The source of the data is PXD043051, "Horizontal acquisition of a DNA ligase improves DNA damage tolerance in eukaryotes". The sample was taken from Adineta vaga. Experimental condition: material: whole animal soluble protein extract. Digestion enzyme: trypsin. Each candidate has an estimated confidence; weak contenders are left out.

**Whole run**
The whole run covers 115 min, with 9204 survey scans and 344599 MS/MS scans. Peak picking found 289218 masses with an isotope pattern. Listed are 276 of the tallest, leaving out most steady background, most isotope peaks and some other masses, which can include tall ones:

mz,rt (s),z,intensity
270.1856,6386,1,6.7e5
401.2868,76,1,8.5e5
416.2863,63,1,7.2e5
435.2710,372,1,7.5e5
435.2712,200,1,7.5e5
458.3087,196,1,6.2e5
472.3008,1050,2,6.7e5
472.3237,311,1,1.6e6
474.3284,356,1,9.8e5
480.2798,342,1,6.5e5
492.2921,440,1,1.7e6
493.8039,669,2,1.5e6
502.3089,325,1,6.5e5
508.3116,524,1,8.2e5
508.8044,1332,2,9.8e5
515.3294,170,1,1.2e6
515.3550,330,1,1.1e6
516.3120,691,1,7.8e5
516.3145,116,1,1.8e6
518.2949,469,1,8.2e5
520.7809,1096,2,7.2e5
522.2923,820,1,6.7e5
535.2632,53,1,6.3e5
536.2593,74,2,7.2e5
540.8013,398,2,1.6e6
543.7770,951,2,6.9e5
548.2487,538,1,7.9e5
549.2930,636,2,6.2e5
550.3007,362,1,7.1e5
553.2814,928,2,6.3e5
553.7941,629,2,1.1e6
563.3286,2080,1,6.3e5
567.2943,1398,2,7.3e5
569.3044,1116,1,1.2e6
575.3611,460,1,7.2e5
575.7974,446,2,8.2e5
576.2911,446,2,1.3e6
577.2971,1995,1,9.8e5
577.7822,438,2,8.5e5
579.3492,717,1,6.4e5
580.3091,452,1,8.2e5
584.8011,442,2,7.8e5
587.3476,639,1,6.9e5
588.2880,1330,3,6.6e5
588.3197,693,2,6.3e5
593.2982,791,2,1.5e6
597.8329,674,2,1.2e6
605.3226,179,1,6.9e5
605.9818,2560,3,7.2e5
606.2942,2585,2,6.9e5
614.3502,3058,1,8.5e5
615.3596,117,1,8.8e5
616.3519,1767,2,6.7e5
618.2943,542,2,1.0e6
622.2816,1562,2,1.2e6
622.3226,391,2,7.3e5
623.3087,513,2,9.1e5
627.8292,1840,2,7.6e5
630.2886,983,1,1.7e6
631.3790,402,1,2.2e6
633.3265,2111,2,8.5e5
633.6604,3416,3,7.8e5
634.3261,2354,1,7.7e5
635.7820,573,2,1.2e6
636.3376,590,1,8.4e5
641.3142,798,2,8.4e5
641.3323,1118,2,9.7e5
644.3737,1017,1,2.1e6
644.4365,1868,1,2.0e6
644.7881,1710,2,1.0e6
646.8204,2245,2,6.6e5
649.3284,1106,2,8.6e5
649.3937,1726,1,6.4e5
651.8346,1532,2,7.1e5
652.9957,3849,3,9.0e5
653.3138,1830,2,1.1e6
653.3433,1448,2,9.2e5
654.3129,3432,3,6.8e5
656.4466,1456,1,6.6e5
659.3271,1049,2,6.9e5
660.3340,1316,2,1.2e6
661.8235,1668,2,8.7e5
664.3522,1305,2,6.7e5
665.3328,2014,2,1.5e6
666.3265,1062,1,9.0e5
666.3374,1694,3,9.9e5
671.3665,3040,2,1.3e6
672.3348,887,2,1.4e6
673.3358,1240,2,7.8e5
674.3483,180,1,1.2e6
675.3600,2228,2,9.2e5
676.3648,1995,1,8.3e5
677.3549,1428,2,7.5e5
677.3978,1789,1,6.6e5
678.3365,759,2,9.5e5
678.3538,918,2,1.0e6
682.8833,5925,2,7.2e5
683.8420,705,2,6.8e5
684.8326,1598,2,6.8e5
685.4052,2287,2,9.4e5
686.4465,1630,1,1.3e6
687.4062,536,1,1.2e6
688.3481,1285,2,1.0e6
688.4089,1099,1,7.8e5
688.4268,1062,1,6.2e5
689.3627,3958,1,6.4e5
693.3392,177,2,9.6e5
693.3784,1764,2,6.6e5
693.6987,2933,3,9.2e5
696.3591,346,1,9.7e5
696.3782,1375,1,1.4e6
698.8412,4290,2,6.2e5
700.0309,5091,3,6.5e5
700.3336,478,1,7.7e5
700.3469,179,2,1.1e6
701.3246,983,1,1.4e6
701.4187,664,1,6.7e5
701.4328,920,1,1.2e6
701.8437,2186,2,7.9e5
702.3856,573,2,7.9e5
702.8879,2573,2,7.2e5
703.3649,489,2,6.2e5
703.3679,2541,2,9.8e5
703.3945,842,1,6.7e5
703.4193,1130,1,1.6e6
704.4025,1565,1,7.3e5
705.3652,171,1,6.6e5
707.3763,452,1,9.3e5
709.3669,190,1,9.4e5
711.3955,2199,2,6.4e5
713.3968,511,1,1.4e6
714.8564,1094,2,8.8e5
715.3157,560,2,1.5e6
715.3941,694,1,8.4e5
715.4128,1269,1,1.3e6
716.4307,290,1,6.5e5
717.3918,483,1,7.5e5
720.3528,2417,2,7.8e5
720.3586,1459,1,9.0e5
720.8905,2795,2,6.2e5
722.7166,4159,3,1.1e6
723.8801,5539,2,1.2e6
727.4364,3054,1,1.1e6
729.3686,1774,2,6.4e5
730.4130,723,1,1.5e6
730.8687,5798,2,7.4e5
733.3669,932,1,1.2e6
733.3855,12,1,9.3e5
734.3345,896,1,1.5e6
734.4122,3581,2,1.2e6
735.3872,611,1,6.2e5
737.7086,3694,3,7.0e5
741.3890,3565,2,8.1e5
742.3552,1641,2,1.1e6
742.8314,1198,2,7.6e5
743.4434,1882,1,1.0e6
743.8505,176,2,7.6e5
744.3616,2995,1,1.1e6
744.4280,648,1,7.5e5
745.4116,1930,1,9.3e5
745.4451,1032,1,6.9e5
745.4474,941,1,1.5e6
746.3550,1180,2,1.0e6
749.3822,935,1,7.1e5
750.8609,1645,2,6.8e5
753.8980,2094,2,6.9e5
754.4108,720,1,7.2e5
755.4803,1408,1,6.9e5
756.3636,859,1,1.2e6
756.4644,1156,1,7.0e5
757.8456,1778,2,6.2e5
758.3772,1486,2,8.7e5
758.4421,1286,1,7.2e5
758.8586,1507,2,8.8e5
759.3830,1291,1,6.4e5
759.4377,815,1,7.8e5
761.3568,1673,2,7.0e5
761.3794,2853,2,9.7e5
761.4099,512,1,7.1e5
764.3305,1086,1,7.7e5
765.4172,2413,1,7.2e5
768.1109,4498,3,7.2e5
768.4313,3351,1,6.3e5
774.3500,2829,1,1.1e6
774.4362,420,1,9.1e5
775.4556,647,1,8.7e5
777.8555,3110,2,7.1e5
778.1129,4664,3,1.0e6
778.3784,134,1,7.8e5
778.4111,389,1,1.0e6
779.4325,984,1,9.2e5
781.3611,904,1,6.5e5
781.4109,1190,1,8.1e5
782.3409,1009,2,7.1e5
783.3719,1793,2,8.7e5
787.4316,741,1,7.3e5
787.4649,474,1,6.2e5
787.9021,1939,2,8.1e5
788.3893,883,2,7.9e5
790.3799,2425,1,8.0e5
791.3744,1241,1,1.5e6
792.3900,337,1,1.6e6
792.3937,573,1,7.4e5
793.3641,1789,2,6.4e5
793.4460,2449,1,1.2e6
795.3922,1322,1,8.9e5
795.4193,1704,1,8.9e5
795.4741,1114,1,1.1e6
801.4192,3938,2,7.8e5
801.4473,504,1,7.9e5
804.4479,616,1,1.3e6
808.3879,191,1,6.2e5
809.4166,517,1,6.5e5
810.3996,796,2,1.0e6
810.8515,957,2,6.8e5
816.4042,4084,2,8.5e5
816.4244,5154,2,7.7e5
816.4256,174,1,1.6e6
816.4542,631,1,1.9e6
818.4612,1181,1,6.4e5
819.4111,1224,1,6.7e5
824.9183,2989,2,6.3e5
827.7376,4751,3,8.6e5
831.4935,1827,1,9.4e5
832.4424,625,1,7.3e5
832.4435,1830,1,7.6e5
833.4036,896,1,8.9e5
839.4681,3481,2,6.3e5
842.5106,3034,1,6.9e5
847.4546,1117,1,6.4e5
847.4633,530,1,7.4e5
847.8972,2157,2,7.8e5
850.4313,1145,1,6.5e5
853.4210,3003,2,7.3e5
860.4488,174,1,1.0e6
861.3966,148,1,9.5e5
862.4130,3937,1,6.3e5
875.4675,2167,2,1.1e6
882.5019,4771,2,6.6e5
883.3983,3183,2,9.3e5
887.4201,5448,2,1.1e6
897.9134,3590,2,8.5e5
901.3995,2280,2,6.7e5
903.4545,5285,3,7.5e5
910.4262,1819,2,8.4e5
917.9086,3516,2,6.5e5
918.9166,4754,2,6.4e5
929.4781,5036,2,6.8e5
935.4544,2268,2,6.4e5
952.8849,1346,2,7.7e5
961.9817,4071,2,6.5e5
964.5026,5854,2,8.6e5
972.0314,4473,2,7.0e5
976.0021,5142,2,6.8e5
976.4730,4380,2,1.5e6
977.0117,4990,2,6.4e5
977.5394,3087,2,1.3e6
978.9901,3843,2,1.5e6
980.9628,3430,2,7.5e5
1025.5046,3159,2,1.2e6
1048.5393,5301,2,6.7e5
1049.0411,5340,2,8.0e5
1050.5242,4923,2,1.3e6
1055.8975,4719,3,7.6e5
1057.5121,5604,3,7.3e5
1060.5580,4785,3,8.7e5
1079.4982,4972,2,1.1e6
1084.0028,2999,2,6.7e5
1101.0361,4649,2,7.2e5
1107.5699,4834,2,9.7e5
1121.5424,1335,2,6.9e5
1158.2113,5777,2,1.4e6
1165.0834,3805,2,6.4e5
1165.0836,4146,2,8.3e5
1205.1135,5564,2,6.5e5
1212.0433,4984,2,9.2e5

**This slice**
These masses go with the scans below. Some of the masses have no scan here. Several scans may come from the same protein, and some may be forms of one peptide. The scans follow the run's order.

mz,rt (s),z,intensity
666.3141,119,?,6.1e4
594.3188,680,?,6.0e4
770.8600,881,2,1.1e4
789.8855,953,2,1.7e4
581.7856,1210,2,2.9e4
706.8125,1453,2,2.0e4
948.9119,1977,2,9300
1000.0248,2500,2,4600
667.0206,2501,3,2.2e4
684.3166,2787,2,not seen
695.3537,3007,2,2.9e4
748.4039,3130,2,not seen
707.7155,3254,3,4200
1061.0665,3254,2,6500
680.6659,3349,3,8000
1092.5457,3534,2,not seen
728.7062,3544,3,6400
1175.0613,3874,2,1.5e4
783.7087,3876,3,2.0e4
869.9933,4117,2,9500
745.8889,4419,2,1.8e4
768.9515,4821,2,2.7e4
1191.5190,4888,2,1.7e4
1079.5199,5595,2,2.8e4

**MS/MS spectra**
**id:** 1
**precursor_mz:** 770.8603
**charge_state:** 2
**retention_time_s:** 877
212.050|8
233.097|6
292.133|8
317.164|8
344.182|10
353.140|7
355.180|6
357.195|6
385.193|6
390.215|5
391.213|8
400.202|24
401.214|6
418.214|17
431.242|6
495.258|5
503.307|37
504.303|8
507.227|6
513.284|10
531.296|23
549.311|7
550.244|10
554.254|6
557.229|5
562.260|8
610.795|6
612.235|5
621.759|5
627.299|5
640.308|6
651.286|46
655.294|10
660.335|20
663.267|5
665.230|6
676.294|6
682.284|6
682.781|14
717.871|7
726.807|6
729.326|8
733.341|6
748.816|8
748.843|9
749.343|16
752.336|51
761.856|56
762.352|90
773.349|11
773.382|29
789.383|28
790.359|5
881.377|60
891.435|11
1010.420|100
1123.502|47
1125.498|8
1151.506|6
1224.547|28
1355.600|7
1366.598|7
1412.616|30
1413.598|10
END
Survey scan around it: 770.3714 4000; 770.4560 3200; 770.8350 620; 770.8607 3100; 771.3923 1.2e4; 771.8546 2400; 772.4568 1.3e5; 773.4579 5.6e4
Putative peptide: KGMTLEETSC[+71.0371]SQR
Conf.: likely, 75%
Ion assignments: 233.097: internal MT, 317.164: b3+, 344.182: internal TLE, 390.215: y3+, 400.202: b4-H2O+, 418.214: b4+, 513.284: b5-H2O+, 531.296: b5+, 562.260: y9++, 651.286: y5+, 660.335: b6+, 752.336: y6+, 761.856: prec-H2O++, 762.352: prec-NH3++, 789.383: b7+, 881.377: y7+, 1010.420: y8+, 1123.502: y9+, 1151.506: b10+, 1224.547: y10+, 1355.600: y11+, 1366.598: b12+, 1412.616: y12+

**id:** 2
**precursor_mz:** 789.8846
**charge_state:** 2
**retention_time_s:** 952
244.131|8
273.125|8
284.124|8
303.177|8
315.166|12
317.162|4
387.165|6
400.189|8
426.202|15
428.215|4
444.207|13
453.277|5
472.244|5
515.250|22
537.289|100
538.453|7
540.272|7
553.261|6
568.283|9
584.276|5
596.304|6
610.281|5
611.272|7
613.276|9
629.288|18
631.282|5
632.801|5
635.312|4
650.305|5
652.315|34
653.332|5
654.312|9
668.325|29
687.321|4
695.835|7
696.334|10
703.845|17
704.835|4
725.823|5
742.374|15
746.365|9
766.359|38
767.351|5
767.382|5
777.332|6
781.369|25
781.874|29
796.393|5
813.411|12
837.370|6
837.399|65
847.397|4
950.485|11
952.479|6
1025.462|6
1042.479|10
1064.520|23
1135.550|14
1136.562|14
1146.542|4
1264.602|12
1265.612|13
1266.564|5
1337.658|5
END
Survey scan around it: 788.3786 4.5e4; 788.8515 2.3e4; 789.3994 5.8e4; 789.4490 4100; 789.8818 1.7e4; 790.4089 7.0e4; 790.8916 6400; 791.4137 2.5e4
Putative peptide: TAAAEANLANDPHAGR
Conf.: near certain, 99%
Ion assignments: 244.131: b3+, 303.177: y3+, 315.166: b4+, 426.202: b5-H2O+, 428.215: internal EANL, 444.207: b5+, 515.250: b6+, 537.289: y5+, 568.283: y11++, 611.272: b7-H2O+, 629.288: b7+, 632.801: y12++, 652.315: y6+, 668.325: y13++, 703.845: y14++, 742.374: b8+, 766.359: y7+, 781.369: prec-NH3++, 781.874: prec-NH3++ M+1, 796.393: b9-NH3+, 813.411: b9+, 837.399: y8+, 950.485: y9+, 1025.462: b11-NH3+, 1042.479: b11+, 1064.520: y10+, 1135.550: y11+, 1136.562: y11+ M+1, 1264.602: y12+, 1265.612: y12+ M+1

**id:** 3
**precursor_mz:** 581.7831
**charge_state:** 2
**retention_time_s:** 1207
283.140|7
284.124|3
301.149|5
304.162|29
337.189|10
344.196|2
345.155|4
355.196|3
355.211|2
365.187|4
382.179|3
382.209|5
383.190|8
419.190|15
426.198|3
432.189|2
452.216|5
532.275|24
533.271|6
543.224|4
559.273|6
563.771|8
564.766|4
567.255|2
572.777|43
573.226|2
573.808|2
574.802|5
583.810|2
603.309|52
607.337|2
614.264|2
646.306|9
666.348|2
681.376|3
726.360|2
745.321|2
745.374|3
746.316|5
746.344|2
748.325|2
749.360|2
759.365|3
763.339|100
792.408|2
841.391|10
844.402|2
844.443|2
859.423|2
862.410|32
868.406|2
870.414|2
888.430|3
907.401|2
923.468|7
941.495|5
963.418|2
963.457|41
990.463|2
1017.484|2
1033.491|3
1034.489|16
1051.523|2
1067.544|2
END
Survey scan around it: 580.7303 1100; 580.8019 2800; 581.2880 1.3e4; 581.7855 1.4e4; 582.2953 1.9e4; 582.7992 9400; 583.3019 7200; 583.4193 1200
Putative peptide: QATVC[+57.0215]AIDER
Conf.: near certain, 99%
Ion assignments: 283.140: b3-H2O+, 284.124: b3-NH3+, 301.149: b3+, 304.162: y2+, 382.179: y6++, 382.209: b4-H2O+, 383.190: b4-NH3+, 419.190: y3+, 432.189: internal ATVC[+57.0215], 532.275: y4+, 543.224: b5-NH3+, 572.777: prec-H2O++, 603.309: y5+, 614.264: b6-NH3+, 726.360: b7-H2O+, 745.321: y6-H2O+, 746.316: y6-NH3+, 763.339: y6+, 841.391: b8-H2O+, 844.402: y7-H2O+, 862.410: y7+, 963.457: y8+, 1017.484: y9-NH3+, 1034.489: y9+

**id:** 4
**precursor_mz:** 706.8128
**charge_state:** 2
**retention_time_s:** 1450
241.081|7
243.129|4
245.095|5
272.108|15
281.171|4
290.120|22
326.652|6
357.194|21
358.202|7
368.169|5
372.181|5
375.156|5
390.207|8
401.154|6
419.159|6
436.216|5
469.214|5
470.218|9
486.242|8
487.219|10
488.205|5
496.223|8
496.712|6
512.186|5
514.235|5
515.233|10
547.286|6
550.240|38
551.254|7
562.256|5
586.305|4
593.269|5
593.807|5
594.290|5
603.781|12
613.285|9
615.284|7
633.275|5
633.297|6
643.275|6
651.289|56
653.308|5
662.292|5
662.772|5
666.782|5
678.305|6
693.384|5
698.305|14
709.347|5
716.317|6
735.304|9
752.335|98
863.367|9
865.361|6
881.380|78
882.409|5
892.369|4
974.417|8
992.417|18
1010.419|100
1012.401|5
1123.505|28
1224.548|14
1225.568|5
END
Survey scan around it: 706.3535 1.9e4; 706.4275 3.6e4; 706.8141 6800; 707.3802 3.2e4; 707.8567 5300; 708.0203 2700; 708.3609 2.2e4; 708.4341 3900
Putative peptide: GMTLEETSC[+71.0371]SQR
Conf.: likely, 70%
Ion assignments: 272.108: b3-H2O+, 290.120: b3+, 390.207: y3+, 496.712: y8-H2O++, 514.235: b5-H2O+, 562.256: y9++, 603.781: y10-H2O++, 633.275: y5-H2O+, 643.275: b6-H2O+, 651.289: y5+, 678.305: y11++, 698.305: prec-NH3++, 735.304: y6-NH3+, 752.335: y6+, 863.367: y7-H2O+, 881.380: y7+, 992.417: y8-H2O+, 1010.419: y8+, 1123.505: y9+, 1224.548: y10+

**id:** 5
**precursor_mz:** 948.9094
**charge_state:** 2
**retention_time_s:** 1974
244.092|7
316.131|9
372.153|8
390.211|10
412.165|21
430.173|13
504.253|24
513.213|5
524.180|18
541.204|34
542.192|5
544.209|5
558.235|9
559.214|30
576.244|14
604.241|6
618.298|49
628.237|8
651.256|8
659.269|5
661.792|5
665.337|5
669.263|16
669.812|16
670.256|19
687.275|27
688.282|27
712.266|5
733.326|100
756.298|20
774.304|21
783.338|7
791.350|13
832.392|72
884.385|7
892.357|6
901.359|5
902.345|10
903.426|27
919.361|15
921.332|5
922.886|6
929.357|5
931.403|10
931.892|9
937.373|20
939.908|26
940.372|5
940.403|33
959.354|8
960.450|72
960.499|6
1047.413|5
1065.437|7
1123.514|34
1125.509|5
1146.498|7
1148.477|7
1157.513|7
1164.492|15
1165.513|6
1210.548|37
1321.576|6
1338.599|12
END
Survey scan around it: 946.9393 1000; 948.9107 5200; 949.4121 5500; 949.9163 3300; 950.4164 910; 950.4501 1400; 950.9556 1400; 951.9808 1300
Putative peptide: EWNEQSYGAVDNNSQR
Conf.: near certain, 99%
Ion assignments: 244.092: internal NE, 316.131: b2+, 372.153: internal NEQ, 390.211: y3+, 412.165: b3-H2O+, 430.173: b3+, 504.253: y4+, 541.204: b4-H2O+, 542.192: b4-NH3+, 558.235: internal WNEQ, 559.214: b4+, 618.298: y5+, 669.263: b5-H2O+, 669.812: y12++, 670.256: b5-NH3+, 687.275: b5+, 733.326: y6+, 756.298: b6-H2O+, 774.304: b6+, 791.350: y14++, 832.392: y7+, 884.385: y15++, 903.426: y8+, 919.361: b7-H2O+, 937.373: b7+, 939.908: prec-H2O++, 940.403: prec-NH3++, 960.450: y9+, 1047.413: b9-H2O+, 1065.437: b9+, 1123.514: y10+, 1146.498: b10-H2O+, 1164.492: b10+, 1210.548: y11+, 1321.576: y12-NH3+, 1338.599: y12+

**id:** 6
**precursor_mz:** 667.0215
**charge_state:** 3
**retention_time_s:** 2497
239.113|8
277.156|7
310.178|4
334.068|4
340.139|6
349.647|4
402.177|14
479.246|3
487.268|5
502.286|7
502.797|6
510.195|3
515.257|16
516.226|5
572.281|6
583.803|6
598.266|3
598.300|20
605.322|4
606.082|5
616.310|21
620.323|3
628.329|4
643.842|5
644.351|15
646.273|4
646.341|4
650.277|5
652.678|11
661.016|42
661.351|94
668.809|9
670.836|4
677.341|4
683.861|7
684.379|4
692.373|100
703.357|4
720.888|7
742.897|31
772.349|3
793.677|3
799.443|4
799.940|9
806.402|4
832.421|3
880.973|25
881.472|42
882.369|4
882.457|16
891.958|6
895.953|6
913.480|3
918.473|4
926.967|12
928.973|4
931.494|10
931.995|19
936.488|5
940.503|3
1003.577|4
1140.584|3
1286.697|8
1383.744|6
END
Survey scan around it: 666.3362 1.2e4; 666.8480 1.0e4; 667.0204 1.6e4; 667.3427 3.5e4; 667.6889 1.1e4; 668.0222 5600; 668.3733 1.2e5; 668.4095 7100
Putative peptide: HTYITPPGEGFRPNLTAK
Conf.: very likely, 90%
Ion assignments: 239.113: b2+, 277.156: internal YI, 402.177: b3+, 487.268: a4+, 502.286: y9++, 515.257: b4+, 598.300: b5-H2O+, 616.310: b5+, 643.842: y12++, 661.016: prec-H2O+++, 661.351: prec-NH3+++, 683.861: y13-NH3++, 692.373: y13++, 742.897: y14++, 799.443: y15++, 832.421: b15-NH3++, 880.973: y16++, 881.472: y16++ M+1, 882.457: b16-H2O++, 918.473: b17-NH3++, 926.967: b17++, 931.494: y17++, 931.995: y17++ M+1, 1003.577: y9+, 1286.697: y12+, 1383.744: y13+

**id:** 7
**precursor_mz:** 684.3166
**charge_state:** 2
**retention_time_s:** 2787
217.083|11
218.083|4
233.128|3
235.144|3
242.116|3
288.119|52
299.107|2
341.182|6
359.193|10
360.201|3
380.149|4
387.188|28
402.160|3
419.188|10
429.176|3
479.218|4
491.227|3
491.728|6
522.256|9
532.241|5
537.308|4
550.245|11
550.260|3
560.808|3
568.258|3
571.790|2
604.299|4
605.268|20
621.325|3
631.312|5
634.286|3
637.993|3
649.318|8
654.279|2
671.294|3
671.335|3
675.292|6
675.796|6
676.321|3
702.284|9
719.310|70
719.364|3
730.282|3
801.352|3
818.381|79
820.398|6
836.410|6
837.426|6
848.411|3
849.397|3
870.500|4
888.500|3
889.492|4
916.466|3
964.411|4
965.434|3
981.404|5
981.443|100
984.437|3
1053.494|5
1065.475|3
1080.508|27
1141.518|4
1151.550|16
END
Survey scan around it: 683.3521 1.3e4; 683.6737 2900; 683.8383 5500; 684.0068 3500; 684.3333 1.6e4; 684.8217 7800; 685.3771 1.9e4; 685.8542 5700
Putative peptide: TDAVYVNWRED
Conf.: near certain, 99%
Ion assignments: 217.083: b2+, 288.119: b3+, 359.193: a4+, 387.188: b4+, 402.160: y3-NH3+, 419.188: y3+, 491.227: y7++, 532.241: b5-H2O+, 605.268: y4+, 621.325: a6+, 631.312: b6-H2O+, 649.318: b6+, 675.796: prec-NH3++, 702.284: y5-NH3+, 719.310: y5+, 801.352: y6-NH3+, 818.381: y6+, 964.411: y7-NH3+, 981.443: y7+, 1080.508: y8+, 1151.550: y9+

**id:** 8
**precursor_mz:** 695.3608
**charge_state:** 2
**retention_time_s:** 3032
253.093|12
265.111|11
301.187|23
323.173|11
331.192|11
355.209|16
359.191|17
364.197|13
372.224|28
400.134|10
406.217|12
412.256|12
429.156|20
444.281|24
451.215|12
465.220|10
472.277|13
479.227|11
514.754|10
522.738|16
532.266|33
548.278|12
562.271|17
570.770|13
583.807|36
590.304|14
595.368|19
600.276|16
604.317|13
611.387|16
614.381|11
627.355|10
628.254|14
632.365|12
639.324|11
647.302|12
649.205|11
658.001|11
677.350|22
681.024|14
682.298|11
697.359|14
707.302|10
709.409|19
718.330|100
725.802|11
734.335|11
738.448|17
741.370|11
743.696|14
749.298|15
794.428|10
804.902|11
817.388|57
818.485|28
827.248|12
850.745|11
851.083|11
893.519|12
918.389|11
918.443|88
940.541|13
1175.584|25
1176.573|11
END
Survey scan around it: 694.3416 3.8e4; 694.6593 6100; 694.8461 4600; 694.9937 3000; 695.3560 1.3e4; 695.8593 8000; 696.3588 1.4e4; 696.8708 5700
Putative peptide: LTSGLTVADWNGR
Conf.: near certain, 99%
Ion assignments: 359.191: b4+, 444.281: a5+, 451.215: y8-NH3++, 472.277: b5+, 532.266: y4+, 647.302: y5+, 718.330: y6+, 817.388: y7+, 918.443: y8+, 1175.584: y11+

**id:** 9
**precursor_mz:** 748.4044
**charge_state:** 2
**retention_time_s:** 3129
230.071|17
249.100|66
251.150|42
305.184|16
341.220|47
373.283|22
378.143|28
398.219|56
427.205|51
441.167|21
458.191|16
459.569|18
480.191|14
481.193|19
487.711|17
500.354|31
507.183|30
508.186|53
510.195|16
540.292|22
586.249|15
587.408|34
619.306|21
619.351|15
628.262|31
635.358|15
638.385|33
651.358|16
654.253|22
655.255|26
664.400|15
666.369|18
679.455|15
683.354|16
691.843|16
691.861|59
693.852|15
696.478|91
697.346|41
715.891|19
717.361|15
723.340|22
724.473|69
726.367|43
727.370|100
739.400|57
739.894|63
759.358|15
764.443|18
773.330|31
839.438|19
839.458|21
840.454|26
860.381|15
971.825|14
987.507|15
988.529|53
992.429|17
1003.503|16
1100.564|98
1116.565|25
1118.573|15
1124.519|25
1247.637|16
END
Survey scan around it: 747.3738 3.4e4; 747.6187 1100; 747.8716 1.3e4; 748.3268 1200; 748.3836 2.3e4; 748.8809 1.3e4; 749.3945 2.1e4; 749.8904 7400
Putative peptide: INDDQWHTILIK
Conf.: near certain, 98%
Ion assignments: 373.283: y3+, 441.167: b4-NH3+, 458.191: b4+, 586.249: b5+, 683.354: y11-NH3++, 691.861: y11++, 724.473: y6+, 739.400: prec-H2O++, 739.894: prec-NH3++, 992.429: b8-H2O+

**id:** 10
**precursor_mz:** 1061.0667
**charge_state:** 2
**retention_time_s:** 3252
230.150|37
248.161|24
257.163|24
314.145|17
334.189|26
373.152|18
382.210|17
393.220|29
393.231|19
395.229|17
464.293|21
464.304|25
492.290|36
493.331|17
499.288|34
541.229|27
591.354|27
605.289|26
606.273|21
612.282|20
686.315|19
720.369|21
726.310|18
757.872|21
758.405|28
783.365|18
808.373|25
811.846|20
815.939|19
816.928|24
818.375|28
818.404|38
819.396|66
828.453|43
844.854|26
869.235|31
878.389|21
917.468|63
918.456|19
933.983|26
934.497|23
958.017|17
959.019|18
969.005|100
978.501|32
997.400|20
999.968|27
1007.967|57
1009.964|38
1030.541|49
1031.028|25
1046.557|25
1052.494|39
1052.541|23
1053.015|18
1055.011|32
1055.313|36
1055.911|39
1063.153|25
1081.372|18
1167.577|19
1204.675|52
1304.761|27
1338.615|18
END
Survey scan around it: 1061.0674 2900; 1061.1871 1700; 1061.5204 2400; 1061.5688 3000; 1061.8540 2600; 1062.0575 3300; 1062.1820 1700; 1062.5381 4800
Putative peptide: ALAHVGSN[+0.9840]QVLIVGGVGC[+57.0215]NVR
Conf.: toss-up, 60%
Alternatives: ALAHVGSNQ[+0.9840]VLIVGGVGC[+57.0215]NVR (long shot, 20%)
Ion assignments under the best match: 257.163: y2-NH3+, 393.220: b4+, 492.290: b5+, 605.289: y5+, 818.404: y8+, 917.468: y9+, 969.005: y19++, 978.501: b10+, 1030.541: y10+, 1052.541: prec-NH3++, 1204.675: b12+

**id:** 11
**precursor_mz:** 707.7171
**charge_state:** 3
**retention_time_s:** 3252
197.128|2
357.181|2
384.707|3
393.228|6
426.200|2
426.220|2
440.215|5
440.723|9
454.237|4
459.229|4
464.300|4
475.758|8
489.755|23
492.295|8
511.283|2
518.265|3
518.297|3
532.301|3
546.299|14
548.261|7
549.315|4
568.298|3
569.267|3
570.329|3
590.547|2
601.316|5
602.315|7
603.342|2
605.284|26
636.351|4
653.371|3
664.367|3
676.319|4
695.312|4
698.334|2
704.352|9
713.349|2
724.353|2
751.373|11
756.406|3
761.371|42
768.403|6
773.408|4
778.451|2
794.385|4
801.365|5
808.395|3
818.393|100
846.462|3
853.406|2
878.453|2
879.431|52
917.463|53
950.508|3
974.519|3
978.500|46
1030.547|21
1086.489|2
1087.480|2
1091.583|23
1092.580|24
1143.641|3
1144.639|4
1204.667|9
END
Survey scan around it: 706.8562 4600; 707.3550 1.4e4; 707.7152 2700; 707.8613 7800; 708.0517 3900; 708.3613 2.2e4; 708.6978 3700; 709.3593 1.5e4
Putative peptide: ALAHVGSN[+0.9840]QVLIVGGVGC[+57.0215]NVR
Conf.: very likely, 95%
Ion assignments: 393.228: b4+, 440.215: b9++, 459.229: y9++, 464.300: a5+, 489.755: b10++, 492.295: b5+, 546.299: b11++, 548.261: y4+, 549.315: b6+, 605.284: y5+, 636.351: b7+, 704.352: y6+, 751.373: b8+, 761.371: y7+, 801.365: y8-NH3+, 818.393: y8+, 879.431: b9+, 917.463: y9+, 950.508: a10+, 978.500: b10+, 1030.547: y10+, 1091.583: b11+, 1092.580: b11+ M+1, 1143.641: y11+, 1144.639: y11+ M+1, 1204.667: b12+

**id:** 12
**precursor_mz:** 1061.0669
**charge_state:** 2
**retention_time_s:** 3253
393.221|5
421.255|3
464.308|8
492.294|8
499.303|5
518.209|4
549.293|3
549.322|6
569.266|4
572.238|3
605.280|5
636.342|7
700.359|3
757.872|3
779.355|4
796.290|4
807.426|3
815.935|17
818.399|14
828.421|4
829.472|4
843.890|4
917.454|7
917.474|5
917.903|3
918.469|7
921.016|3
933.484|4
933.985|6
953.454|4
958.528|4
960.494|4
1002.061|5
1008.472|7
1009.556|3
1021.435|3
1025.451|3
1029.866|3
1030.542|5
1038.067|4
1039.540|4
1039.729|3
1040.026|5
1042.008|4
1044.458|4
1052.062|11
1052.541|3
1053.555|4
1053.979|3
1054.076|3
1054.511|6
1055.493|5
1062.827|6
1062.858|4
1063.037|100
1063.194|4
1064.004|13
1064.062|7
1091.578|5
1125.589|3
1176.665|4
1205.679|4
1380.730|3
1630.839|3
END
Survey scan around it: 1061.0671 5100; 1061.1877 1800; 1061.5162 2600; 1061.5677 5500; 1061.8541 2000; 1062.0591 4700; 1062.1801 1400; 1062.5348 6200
Putative peptide: ALAHVGSN[+0.9840]QVLIVGGVGC[+57.0215]NVR
Conf.: toss-up, 45%
Alternatives: ALAHVGSNQ[+0.9840]VLIVGGVGC[+57.0215]NVR (toss-up, 40%)
Ion assignments under the best match: 393.221: b4+, 421.255: internal LAHV, 492.294: b5+, 549.322: b6+, 605.280: y5+, 636.342: b7+, 818.399: y8+, 917.454: y9+, 933.484: y18++, 933.985: y18++ M+1, 960.494: b10-H2O+, 1030.542: y10+, 1052.062: prec-H2O++, 1052.541: prec-NH3++, 1091.578: b11+

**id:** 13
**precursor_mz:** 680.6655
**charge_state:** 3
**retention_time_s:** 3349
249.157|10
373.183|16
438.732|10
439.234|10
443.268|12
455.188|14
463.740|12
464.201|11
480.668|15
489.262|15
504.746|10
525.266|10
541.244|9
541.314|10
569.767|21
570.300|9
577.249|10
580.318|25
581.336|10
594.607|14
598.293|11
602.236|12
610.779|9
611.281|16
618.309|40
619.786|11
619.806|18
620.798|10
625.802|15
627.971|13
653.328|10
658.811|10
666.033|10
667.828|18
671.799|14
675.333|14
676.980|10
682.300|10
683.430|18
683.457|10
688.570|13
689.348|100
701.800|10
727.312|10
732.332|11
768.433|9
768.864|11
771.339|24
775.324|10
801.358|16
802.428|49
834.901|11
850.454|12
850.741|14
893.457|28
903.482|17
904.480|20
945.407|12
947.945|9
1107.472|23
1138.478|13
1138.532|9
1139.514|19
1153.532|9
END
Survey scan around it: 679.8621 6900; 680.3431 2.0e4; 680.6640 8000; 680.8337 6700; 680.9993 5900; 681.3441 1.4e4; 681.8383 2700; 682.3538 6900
Putative peptide: IYRFPTDDETLAEDNLK
Conf.: near certain, 99%
Ion assignments: 249.157: a2+, 489.262: y4+, 504.746: b8++, 580.318: b4+, 610.779: b10-H2O++, 611.281: b10-NH3++, 618.309: y5+, 619.786: b10++, 667.828: b11-NH3++, 689.348: y6+, 802.428: y7+, 893.457: b7+, 903.482: y8+

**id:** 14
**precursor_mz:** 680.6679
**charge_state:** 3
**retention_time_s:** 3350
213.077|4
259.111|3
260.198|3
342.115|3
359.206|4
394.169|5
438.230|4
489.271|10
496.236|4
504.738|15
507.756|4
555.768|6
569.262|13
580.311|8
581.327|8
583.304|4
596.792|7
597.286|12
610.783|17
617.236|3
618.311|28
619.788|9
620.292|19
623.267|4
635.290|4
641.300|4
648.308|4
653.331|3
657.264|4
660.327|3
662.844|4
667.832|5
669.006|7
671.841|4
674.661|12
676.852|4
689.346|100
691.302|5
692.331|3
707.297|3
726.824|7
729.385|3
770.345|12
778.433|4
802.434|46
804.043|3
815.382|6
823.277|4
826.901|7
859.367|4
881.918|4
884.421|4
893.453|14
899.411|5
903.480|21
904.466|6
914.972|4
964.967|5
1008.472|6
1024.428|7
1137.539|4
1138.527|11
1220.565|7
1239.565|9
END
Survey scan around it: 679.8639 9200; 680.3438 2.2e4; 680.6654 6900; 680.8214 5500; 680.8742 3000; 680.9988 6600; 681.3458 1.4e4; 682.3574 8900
Same precursor as scan 13 and at about the same time. Shared peaks include that scan's b7+, b8++, b10++, y4+, y5+, y6+, y7+ and y8+.
Putative peptide: IYRFPTDDETLAEDNLK
Conf.: near certain, 99%
Ion assignments: 260.198: y2+, 438.230: b7-H2O++, 489.271: y4+, 496.236: b8-NH3++, 504.738: b8++, 507.756: y9-H2O++, 569.262: b9++, 610.783: b10-H2O++, 618.311: y5+, 619.788: b10++, 623.267: y11-NH3++, 674.661: prec-H2O+++, 689.346: y6+, 778.433: b6+, 802.434: y7+, 893.453: b7+, 903.480: y8+, 1008.472: b8+, 1137.539: b9+, 1220.565: b10-H2O+

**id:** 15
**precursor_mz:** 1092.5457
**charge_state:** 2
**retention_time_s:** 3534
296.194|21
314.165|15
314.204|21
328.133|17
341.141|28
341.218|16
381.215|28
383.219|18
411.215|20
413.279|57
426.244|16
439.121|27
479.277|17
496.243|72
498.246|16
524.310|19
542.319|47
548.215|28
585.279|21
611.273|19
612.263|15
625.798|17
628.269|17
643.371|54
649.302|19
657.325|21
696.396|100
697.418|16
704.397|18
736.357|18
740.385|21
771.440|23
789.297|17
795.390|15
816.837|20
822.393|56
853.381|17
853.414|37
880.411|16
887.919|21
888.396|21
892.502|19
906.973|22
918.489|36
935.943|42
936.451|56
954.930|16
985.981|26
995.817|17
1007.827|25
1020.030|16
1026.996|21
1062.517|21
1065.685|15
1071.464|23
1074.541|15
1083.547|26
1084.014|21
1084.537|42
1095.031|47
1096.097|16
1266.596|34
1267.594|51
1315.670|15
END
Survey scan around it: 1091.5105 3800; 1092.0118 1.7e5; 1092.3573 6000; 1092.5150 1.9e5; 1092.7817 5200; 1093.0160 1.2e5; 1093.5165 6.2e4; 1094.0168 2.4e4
Putative peptide: LTVVETAGFGDQINKDDSFK
Conf.: very likely, 90%
Ion assignments: 296.194: b3-H2O+, 314.204: b3+, 381.215: y3+, 413.279: b4+, 496.243: y4+, 524.310: b5-H2O+, 542.319: b5+, 611.273: y5+, 643.371: b6+, 696.396: b7-H2O+, 771.440: b8+, 853.414: y7+, 918.489: b9+, 935.943: y17++, 936.451: y17++ M+1, 1026.996: y19-H2O++, 1083.547: prec-H2O++, 1084.014: prec-NH3++, 1266.596: y11+, 1267.594: y11+ M+1

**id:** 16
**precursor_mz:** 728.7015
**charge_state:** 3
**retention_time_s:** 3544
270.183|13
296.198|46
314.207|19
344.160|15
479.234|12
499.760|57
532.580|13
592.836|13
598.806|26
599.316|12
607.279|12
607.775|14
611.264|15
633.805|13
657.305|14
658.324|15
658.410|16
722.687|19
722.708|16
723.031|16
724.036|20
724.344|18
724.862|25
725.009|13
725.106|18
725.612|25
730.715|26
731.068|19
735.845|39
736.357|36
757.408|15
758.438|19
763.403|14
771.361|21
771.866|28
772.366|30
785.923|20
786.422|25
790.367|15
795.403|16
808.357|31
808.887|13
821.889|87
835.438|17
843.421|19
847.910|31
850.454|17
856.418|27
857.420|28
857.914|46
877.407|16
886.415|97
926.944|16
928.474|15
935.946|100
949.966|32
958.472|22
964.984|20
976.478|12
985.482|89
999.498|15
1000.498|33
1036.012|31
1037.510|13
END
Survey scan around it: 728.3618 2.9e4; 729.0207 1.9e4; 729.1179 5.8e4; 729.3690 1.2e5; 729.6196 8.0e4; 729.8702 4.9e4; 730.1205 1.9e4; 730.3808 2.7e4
Same neutral mass as scan 15, in a different charge state and at about the same time. Shared peaks include that scan's b3+, y5+ and y17++.
Putative peptide: LTVVETAGFGDQINKDDSFK
Conf.: very likely, 90%
Ion assignments: 296.198: b3-H2O+, 314.207: b3+, 611.264: y5+, 633.805: y11++, 722.687: prec-H2O+++, 723.031: prec-NH3+++, 735.845: y13++, 771.361: y14++, 771.866: y14++ M+1, 772.366: y14++ M+2, 821.889: y15++, 877.407: y16-H2O++, 886.415: y16++, 926.944: y17-H2O++, 935.946: y17++, 976.478: y18-H2O++, 985.482: y18++, 1036.012: y19++

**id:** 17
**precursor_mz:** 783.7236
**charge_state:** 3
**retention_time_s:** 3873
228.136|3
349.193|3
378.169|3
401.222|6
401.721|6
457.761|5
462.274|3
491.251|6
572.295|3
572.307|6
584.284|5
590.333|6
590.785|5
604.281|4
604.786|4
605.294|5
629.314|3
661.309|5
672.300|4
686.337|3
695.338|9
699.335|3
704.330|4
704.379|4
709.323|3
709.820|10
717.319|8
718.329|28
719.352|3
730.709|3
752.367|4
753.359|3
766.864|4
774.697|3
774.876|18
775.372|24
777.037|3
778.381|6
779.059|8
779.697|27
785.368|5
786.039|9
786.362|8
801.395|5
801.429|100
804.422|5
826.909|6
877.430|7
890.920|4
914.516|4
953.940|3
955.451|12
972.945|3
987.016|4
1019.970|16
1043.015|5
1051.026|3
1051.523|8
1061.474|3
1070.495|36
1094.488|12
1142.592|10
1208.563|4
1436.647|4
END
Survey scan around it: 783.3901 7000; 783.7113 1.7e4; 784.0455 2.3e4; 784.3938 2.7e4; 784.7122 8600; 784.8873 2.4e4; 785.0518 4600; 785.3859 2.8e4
Putative peptide: TFELKEEC[+57.0215]GINNLPNQIMAK
Conf.: near certain, 99%
Ion assignments: 228.136: internal IN, 349.193: y3+, 378.169: b3+, 401.222: y7++, 401.721: y7++ M+1, 457.761: y8++, 462.274: y4+, 491.251: b4+, 584.284: internal PNQIM, 590.333: y5+, 604.281: b10++, 604.786: b10++ M+1, 661.309: b11++, 704.379: y6+, 709.323: b12-H2O++, 709.820: b12-NH3++, 718.329: b12++, 774.876: b13++, 775.372: b13++ M+1, 801.395: y14++, 801.429: y7+, 877.430: b7+, 914.516: y8+, 1051.026: y18++, 1094.488: b9+, 1142.592: y10+

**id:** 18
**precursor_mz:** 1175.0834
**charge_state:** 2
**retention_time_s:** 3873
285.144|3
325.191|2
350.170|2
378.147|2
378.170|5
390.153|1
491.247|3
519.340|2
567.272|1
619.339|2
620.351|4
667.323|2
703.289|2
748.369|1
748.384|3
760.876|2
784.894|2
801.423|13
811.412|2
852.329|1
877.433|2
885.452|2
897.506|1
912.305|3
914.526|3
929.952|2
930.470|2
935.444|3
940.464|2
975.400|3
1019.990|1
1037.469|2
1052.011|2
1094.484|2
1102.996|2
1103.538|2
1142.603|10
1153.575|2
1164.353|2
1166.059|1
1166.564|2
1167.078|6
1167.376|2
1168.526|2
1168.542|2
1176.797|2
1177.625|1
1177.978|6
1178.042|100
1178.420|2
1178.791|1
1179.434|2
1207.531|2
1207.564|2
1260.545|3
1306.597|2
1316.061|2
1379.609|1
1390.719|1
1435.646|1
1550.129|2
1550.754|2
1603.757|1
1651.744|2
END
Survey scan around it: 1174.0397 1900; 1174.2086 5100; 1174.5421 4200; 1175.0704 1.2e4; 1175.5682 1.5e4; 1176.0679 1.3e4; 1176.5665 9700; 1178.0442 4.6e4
The same neutral mass as scan 17, at another charge and at about the same time. The peaks in common include that scan's b3+, b4+, b7+, b9+, y7+, y8+ and y10+.
Putative peptide: TFELKEEC[+57.0215]GINNLPNQIMAK
Conf.: near certain, 99%
Ion assignments: 350.170: a3+, 378.170: b3+, 491.247: b4+, 619.339: b5+, 748.384: b6+, 801.423: y7+, 877.433: b7+, 914.526: y8+, 929.952: y16++, 935.444: b16-H2O++, 1037.469: b8+, 1094.484: b9+, 1142.603: y10+, 1166.059: prec-H2O++, 1166.564: prec-NH3++, 1207.564: b10+, 1435.646: b12+

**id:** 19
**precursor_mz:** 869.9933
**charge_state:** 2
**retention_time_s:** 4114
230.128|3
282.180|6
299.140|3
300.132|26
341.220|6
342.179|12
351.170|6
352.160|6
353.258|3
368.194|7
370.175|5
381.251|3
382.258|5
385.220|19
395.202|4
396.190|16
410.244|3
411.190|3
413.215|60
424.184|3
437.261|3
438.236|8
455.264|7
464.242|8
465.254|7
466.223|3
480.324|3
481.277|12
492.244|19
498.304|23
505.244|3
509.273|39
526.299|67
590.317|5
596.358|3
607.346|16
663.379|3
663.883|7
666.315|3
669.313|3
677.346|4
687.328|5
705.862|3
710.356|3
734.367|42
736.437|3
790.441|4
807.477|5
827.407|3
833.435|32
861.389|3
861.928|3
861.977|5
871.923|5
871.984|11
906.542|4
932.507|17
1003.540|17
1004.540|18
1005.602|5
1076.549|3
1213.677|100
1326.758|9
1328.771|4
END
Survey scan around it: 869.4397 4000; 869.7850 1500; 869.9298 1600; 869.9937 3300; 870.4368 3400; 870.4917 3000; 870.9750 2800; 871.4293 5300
Putative peptide: ANNLLPLAVVGSNETVK
Conf.: near certain, 99%
Ion assignments: 282.180: internal PLA, 300.132: b3+, 341.220: internal NLL, 342.179: internal NNL, 381.251: internal PLAV, 385.220: a4+, 395.202: b4-H2O+, 396.190: b4-NH3+, 413.215: b4+, 455.264: internal NNLL, 498.304: a5+, 509.273: b5-NH3+, 526.299: b5+, 590.317: y5+, 607.346: y12++, 663.883: y13++, 677.346: y6+, 734.367: y7+, 736.437: b7+, 790.441: b8-NH3+, 807.477: b8+, 833.435: y8+, 906.542: b9+, 932.507: y9+, 1003.540: y10+, 1004.540: y10+ M+1, 1005.602: b10+, 1213.677: y12+, 1326.758: y13+

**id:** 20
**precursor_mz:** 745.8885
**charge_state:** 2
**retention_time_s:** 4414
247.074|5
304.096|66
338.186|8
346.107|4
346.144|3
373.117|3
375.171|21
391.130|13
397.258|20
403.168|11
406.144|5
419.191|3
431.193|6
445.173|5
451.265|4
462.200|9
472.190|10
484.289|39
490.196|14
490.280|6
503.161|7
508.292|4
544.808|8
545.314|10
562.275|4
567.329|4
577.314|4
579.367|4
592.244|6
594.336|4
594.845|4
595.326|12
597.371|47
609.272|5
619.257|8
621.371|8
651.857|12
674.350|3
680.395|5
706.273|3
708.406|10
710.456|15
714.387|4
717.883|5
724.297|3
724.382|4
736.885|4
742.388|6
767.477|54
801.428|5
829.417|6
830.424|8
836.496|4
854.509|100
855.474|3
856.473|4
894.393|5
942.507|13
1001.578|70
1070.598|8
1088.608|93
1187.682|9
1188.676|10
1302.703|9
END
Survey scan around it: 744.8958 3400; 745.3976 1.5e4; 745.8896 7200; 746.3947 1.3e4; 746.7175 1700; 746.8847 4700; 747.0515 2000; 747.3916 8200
Putative peptide: GMDVSFSGILSHIK
Conf.: near certain, 99%
Ion assignments: 247.074: internal MD, 304.096: b3+, 346.144: internal MDV, 375.171: a4+, 397.258: y3+, 403.168: b4+, 451.265: internal ILSH, 462.200: a5+, 472.190: b5-H2O+, 484.289: y4+, 490.196: b5+, 544.808: y10++, 545.314: y10++ M+1, 579.367: y5-H2O+, 597.371: y5+, 619.257: b6-H2O+, 651.857: y12++, 710.456: y6+, 724.297: b7+, 736.885: prec-H2O++, 767.477: y7+, 836.496: y8-H2O+, 854.509: y8+, 1001.578: y9+, 1070.598: y10-H2O+, 1088.608: y10+, 1187.682: y11+, 1188.676: y11+ M+1, 1302.703: y12+

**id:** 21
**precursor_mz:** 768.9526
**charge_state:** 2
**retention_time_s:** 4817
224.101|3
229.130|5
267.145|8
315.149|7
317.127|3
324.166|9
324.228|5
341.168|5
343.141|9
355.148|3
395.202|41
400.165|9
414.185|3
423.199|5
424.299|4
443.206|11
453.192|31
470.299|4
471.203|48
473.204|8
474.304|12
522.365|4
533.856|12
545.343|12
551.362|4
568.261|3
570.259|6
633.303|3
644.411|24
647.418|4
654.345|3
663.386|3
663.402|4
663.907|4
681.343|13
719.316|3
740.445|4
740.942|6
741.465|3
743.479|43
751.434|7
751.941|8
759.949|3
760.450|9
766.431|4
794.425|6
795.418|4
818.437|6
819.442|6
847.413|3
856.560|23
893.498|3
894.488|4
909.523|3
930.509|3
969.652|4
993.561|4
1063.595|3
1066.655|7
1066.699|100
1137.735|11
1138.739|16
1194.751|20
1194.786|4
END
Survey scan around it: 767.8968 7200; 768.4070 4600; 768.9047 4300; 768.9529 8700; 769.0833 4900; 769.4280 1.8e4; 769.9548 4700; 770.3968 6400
Putative peptide: GPGMGAPLIVVATVVR
Conf.: near certain, 99%
Ion assignments: 315.149: a4+, 317.127: internal GMGA, 324.228: internal PLI, 343.141: b4+, 400.165: b5+, 414.185: internal PGMGA, 443.206: a6+, 453.192: b6-H2O+, 471.203: b6+, 474.304: y4+, 522.365: internal PLIVV, 533.856: y10++, 545.343: y5+, 568.261: b7+, 644.411: y6+, 663.402: y13++, 663.907: y13++ M+1, 681.343: b8+, 740.445: y15++, 740.942: y15++ M+1, 743.479: y7+, 759.949: prec-H2O++, 760.450: prec-NH3++, 766.431: a9+, 794.425: b9+, 856.560: y8+, 893.498: b10+, 969.652: y9+, 1063.595: b12+, 1066.699: y10+, 1137.735: y11+, 1194.751: y12+

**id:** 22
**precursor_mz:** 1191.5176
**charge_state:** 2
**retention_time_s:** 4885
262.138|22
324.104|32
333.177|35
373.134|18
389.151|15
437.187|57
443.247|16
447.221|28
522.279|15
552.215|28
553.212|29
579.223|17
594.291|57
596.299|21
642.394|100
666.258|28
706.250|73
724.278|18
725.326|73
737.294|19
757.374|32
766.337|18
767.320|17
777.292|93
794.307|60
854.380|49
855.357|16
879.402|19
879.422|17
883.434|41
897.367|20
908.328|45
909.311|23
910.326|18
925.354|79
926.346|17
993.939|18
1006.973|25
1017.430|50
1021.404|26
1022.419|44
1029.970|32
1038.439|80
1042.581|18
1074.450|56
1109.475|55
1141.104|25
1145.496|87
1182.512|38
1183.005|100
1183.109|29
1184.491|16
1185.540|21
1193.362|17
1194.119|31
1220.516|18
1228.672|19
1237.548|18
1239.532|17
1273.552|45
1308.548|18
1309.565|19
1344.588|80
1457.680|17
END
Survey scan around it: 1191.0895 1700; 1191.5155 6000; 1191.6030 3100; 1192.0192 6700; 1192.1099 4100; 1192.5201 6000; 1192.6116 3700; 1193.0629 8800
Putative peptide: YC[+57.0215]IDNGAMIAQAGYEMFNADK
Conf.: near certain, 99%
Ion assignments: 262.138: y2+, 324.104: b2+, 333.177: y3+, 389.151: internal C[+57.0215]ID, 437.187: b3+, 447.221: y4+, 552.215: b4+, 594.291: y5+, 666.258: b5+, 706.250: b6-NH3+, 725.326: y6+, 777.292: b7-NH3+, 794.307: b7+, 854.380: y7+, 908.328: b8-NH3+, 925.354: b8+, 1017.430: y8+, 1021.404: b9-NH3+, 1029.970: y19++, 1038.439: b9+, 1074.450: y9+, 1109.475: b10+, 1145.496: y10+, 1182.512: prec-H2O++, 1183.005: prec-NH3++, 1220.516: b11-NH3+, 1237.548: b11+, 1273.552: y11+, 1308.548: b12+, 1344.588: y12+, 1457.680: y13+

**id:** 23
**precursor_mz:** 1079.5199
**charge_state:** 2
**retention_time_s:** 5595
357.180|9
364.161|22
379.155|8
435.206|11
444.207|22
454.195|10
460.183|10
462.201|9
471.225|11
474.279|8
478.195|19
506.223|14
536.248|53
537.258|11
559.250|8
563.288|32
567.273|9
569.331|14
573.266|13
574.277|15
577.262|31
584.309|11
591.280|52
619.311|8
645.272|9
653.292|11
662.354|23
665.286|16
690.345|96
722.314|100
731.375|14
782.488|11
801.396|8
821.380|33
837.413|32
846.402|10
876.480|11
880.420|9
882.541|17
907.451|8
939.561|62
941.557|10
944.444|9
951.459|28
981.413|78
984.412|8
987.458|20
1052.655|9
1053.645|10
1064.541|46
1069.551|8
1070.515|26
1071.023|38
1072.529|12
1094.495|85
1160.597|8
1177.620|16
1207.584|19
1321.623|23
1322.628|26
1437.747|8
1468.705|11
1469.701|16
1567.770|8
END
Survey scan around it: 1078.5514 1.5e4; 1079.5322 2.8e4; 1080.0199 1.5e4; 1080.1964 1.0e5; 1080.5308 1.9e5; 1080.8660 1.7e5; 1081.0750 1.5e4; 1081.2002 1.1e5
Putative peptide: AISDGFVFNILC[+57.0215]VGETAC[+57.0215]GK
Conf.: near certain, 99%
Ion assignments: 364.161: y3+, 435.206: y4+, 444.207: b5+, 536.248: y5+, 573.266: b6-H2O+, 591.280: b6+, 662.354: a7+, 665.286: y6+, 690.345: b7+, 722.314: y7+, 821.380: y8+, 837.413: b8+, 951.459: b9+, 981.413: y9+, 987.458: y18++, 1064.541: b10+, 1070.515: prec-H2O++, 1071.023: prec-H2O++ M+1, 1094.495: y10+, 1160.597: b11-NH3+, 1177.620: b11+, 1207.584: y11+, 1321.623: y12+, 1322.628: y12+ M+1, 1468.705: y13+, 1469.701: y13+ M+1, 1567.770: y14+

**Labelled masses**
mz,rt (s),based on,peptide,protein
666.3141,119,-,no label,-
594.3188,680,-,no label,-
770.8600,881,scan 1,KGMTLEETSC[+71.0371]SQR (uncertain),"N(6)-L-threonylcarbamoyladenine synthase (A0A814FS40), if the peptide is right"
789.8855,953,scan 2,TAAAEANLANDPHAGR,Inosine/uridine-preferring nucleoside hydrolase domain-containing protein (A0A815GM48)
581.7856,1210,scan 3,QATVC[+57.0215]AIDER,N(6)-L-threonylcarbamoyladenine synthase (A0A814FS40)
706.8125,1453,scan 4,GMTLEETSC[+71.0371]SQR (uncertain),"N(6)-L-threonylcarbamoyladenine synthase (A0A814FS40), if the peptide is right"
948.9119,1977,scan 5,EWNEQSYGAVDNNSQR,Uncharacterized protein (A0A813QJ06)
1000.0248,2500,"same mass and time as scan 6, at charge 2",HTYITPPGEGFRPNLTAK,N(6)-L-threonylcarbamoyladenine synthase (A0A814FS40)
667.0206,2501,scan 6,HTYITPPGEGFRPNLTAK,N(6)-L-threonylcarbamoyladenine synthase (A0A814FS40)
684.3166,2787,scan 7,TDAVYVNWRED,N(6)-L-threonylcarbamoyladenine synthase (A0A814FS40)
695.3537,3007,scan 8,LTSGLTVADWNGR,Inosine/uridine-preferring nucleoside hydrolase domain-containing protein (A0A815GM48)
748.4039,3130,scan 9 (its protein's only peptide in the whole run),INDDQWHTILIK,Uncharacterized protein (A0A815IJV8) (rests on one peptide)
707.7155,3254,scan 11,ALAHVGSN[+0.9840]QVLIVGGVGC[+57.0215]NVR,N(6)-L-threonylcarbamoyladenine synthase (A0A814FS40)
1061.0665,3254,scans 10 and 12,ALAHVGSN[+0.9840]QVLIVGGVGC[+57.0215]NVR (uncertain),"N(6)-L-threonylcarbamoyladenine synthase (A0A814FS40), if the peptide is right"
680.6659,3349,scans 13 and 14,IYRFPTDDETLAEDNLK,Uncharacterized protein (A0A813QJ06)
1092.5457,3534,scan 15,LTVVETAGFGDQINKDDSFK,Uncharacterized protein (A0A813QJ06)
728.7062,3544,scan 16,LTVVETAGFGDQINKDDSFK,Uncharacterized protein (A0A813QJ06)
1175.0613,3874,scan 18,TFELKEEC[+57.0215]GINNLPNQIMAK,Uncharacterized protein (A0A813QJ06)
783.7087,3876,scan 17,TFELKEEC[+57.0215]GINNLPNQIMAK,Uncharacterized protein (A0A813QJ06)
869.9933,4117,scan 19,ANNLLPLAVVGSNETVK,Uncharacterized protein (A0A813QJ06)
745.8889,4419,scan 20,GMDVSFSGILSHIK,N(6)-L-threonylcarbamoyladenine synthase (A0A814FS40)
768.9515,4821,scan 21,GPGMGAPLIVVATVVR,N(6)-L-threonylcarbamoyladenine synthase (A0A814FS40)
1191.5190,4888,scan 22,YC[+57.0215]IDNGAMIAQAGYEMFNADK,N(6)-L-threonylcarbamoyladenine synthase (A0A814FS40)
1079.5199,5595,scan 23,AISDGFVFNILC[+57.0215]VGETAC[+57.0215]GK,Uncharacterized protein (A0A813QJ06)

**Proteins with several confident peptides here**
- Scans 2 and 8: 2 peptides of Inosine/uridine-preferring nucleoside hydrolase domain-containing protein (EDS130_LOCUS32700, A0A815GM48, Adineta ricciae). These scans cover residues 174-189 and 279-291 of its 340 residues.
- Scans 3, 6, 7, 11, 12, 20, 21 and 22: 7 peptides of N(6)-L-threonylcarbamoyladenine synthase (EDS130_LOCUS9440, A0A814FS40, Adineta ricciae). These scans cover residues 31-48, 81-96, 201-214, 259-279, 292-322 and 340-350 of its 350 residues. Scans 1, 4 and 10 may belong here too.
- Scans 5, 13, 14, 15, 16, 17, 18, 19 and 23: 6 peptides of Uncharacterized protein (EDS130_LOCUS3121, A0A813QJ06, Adineta ricciae). These scans cover residues 22-61, 103-122, 218-251 and 653-668 of its 810 residues.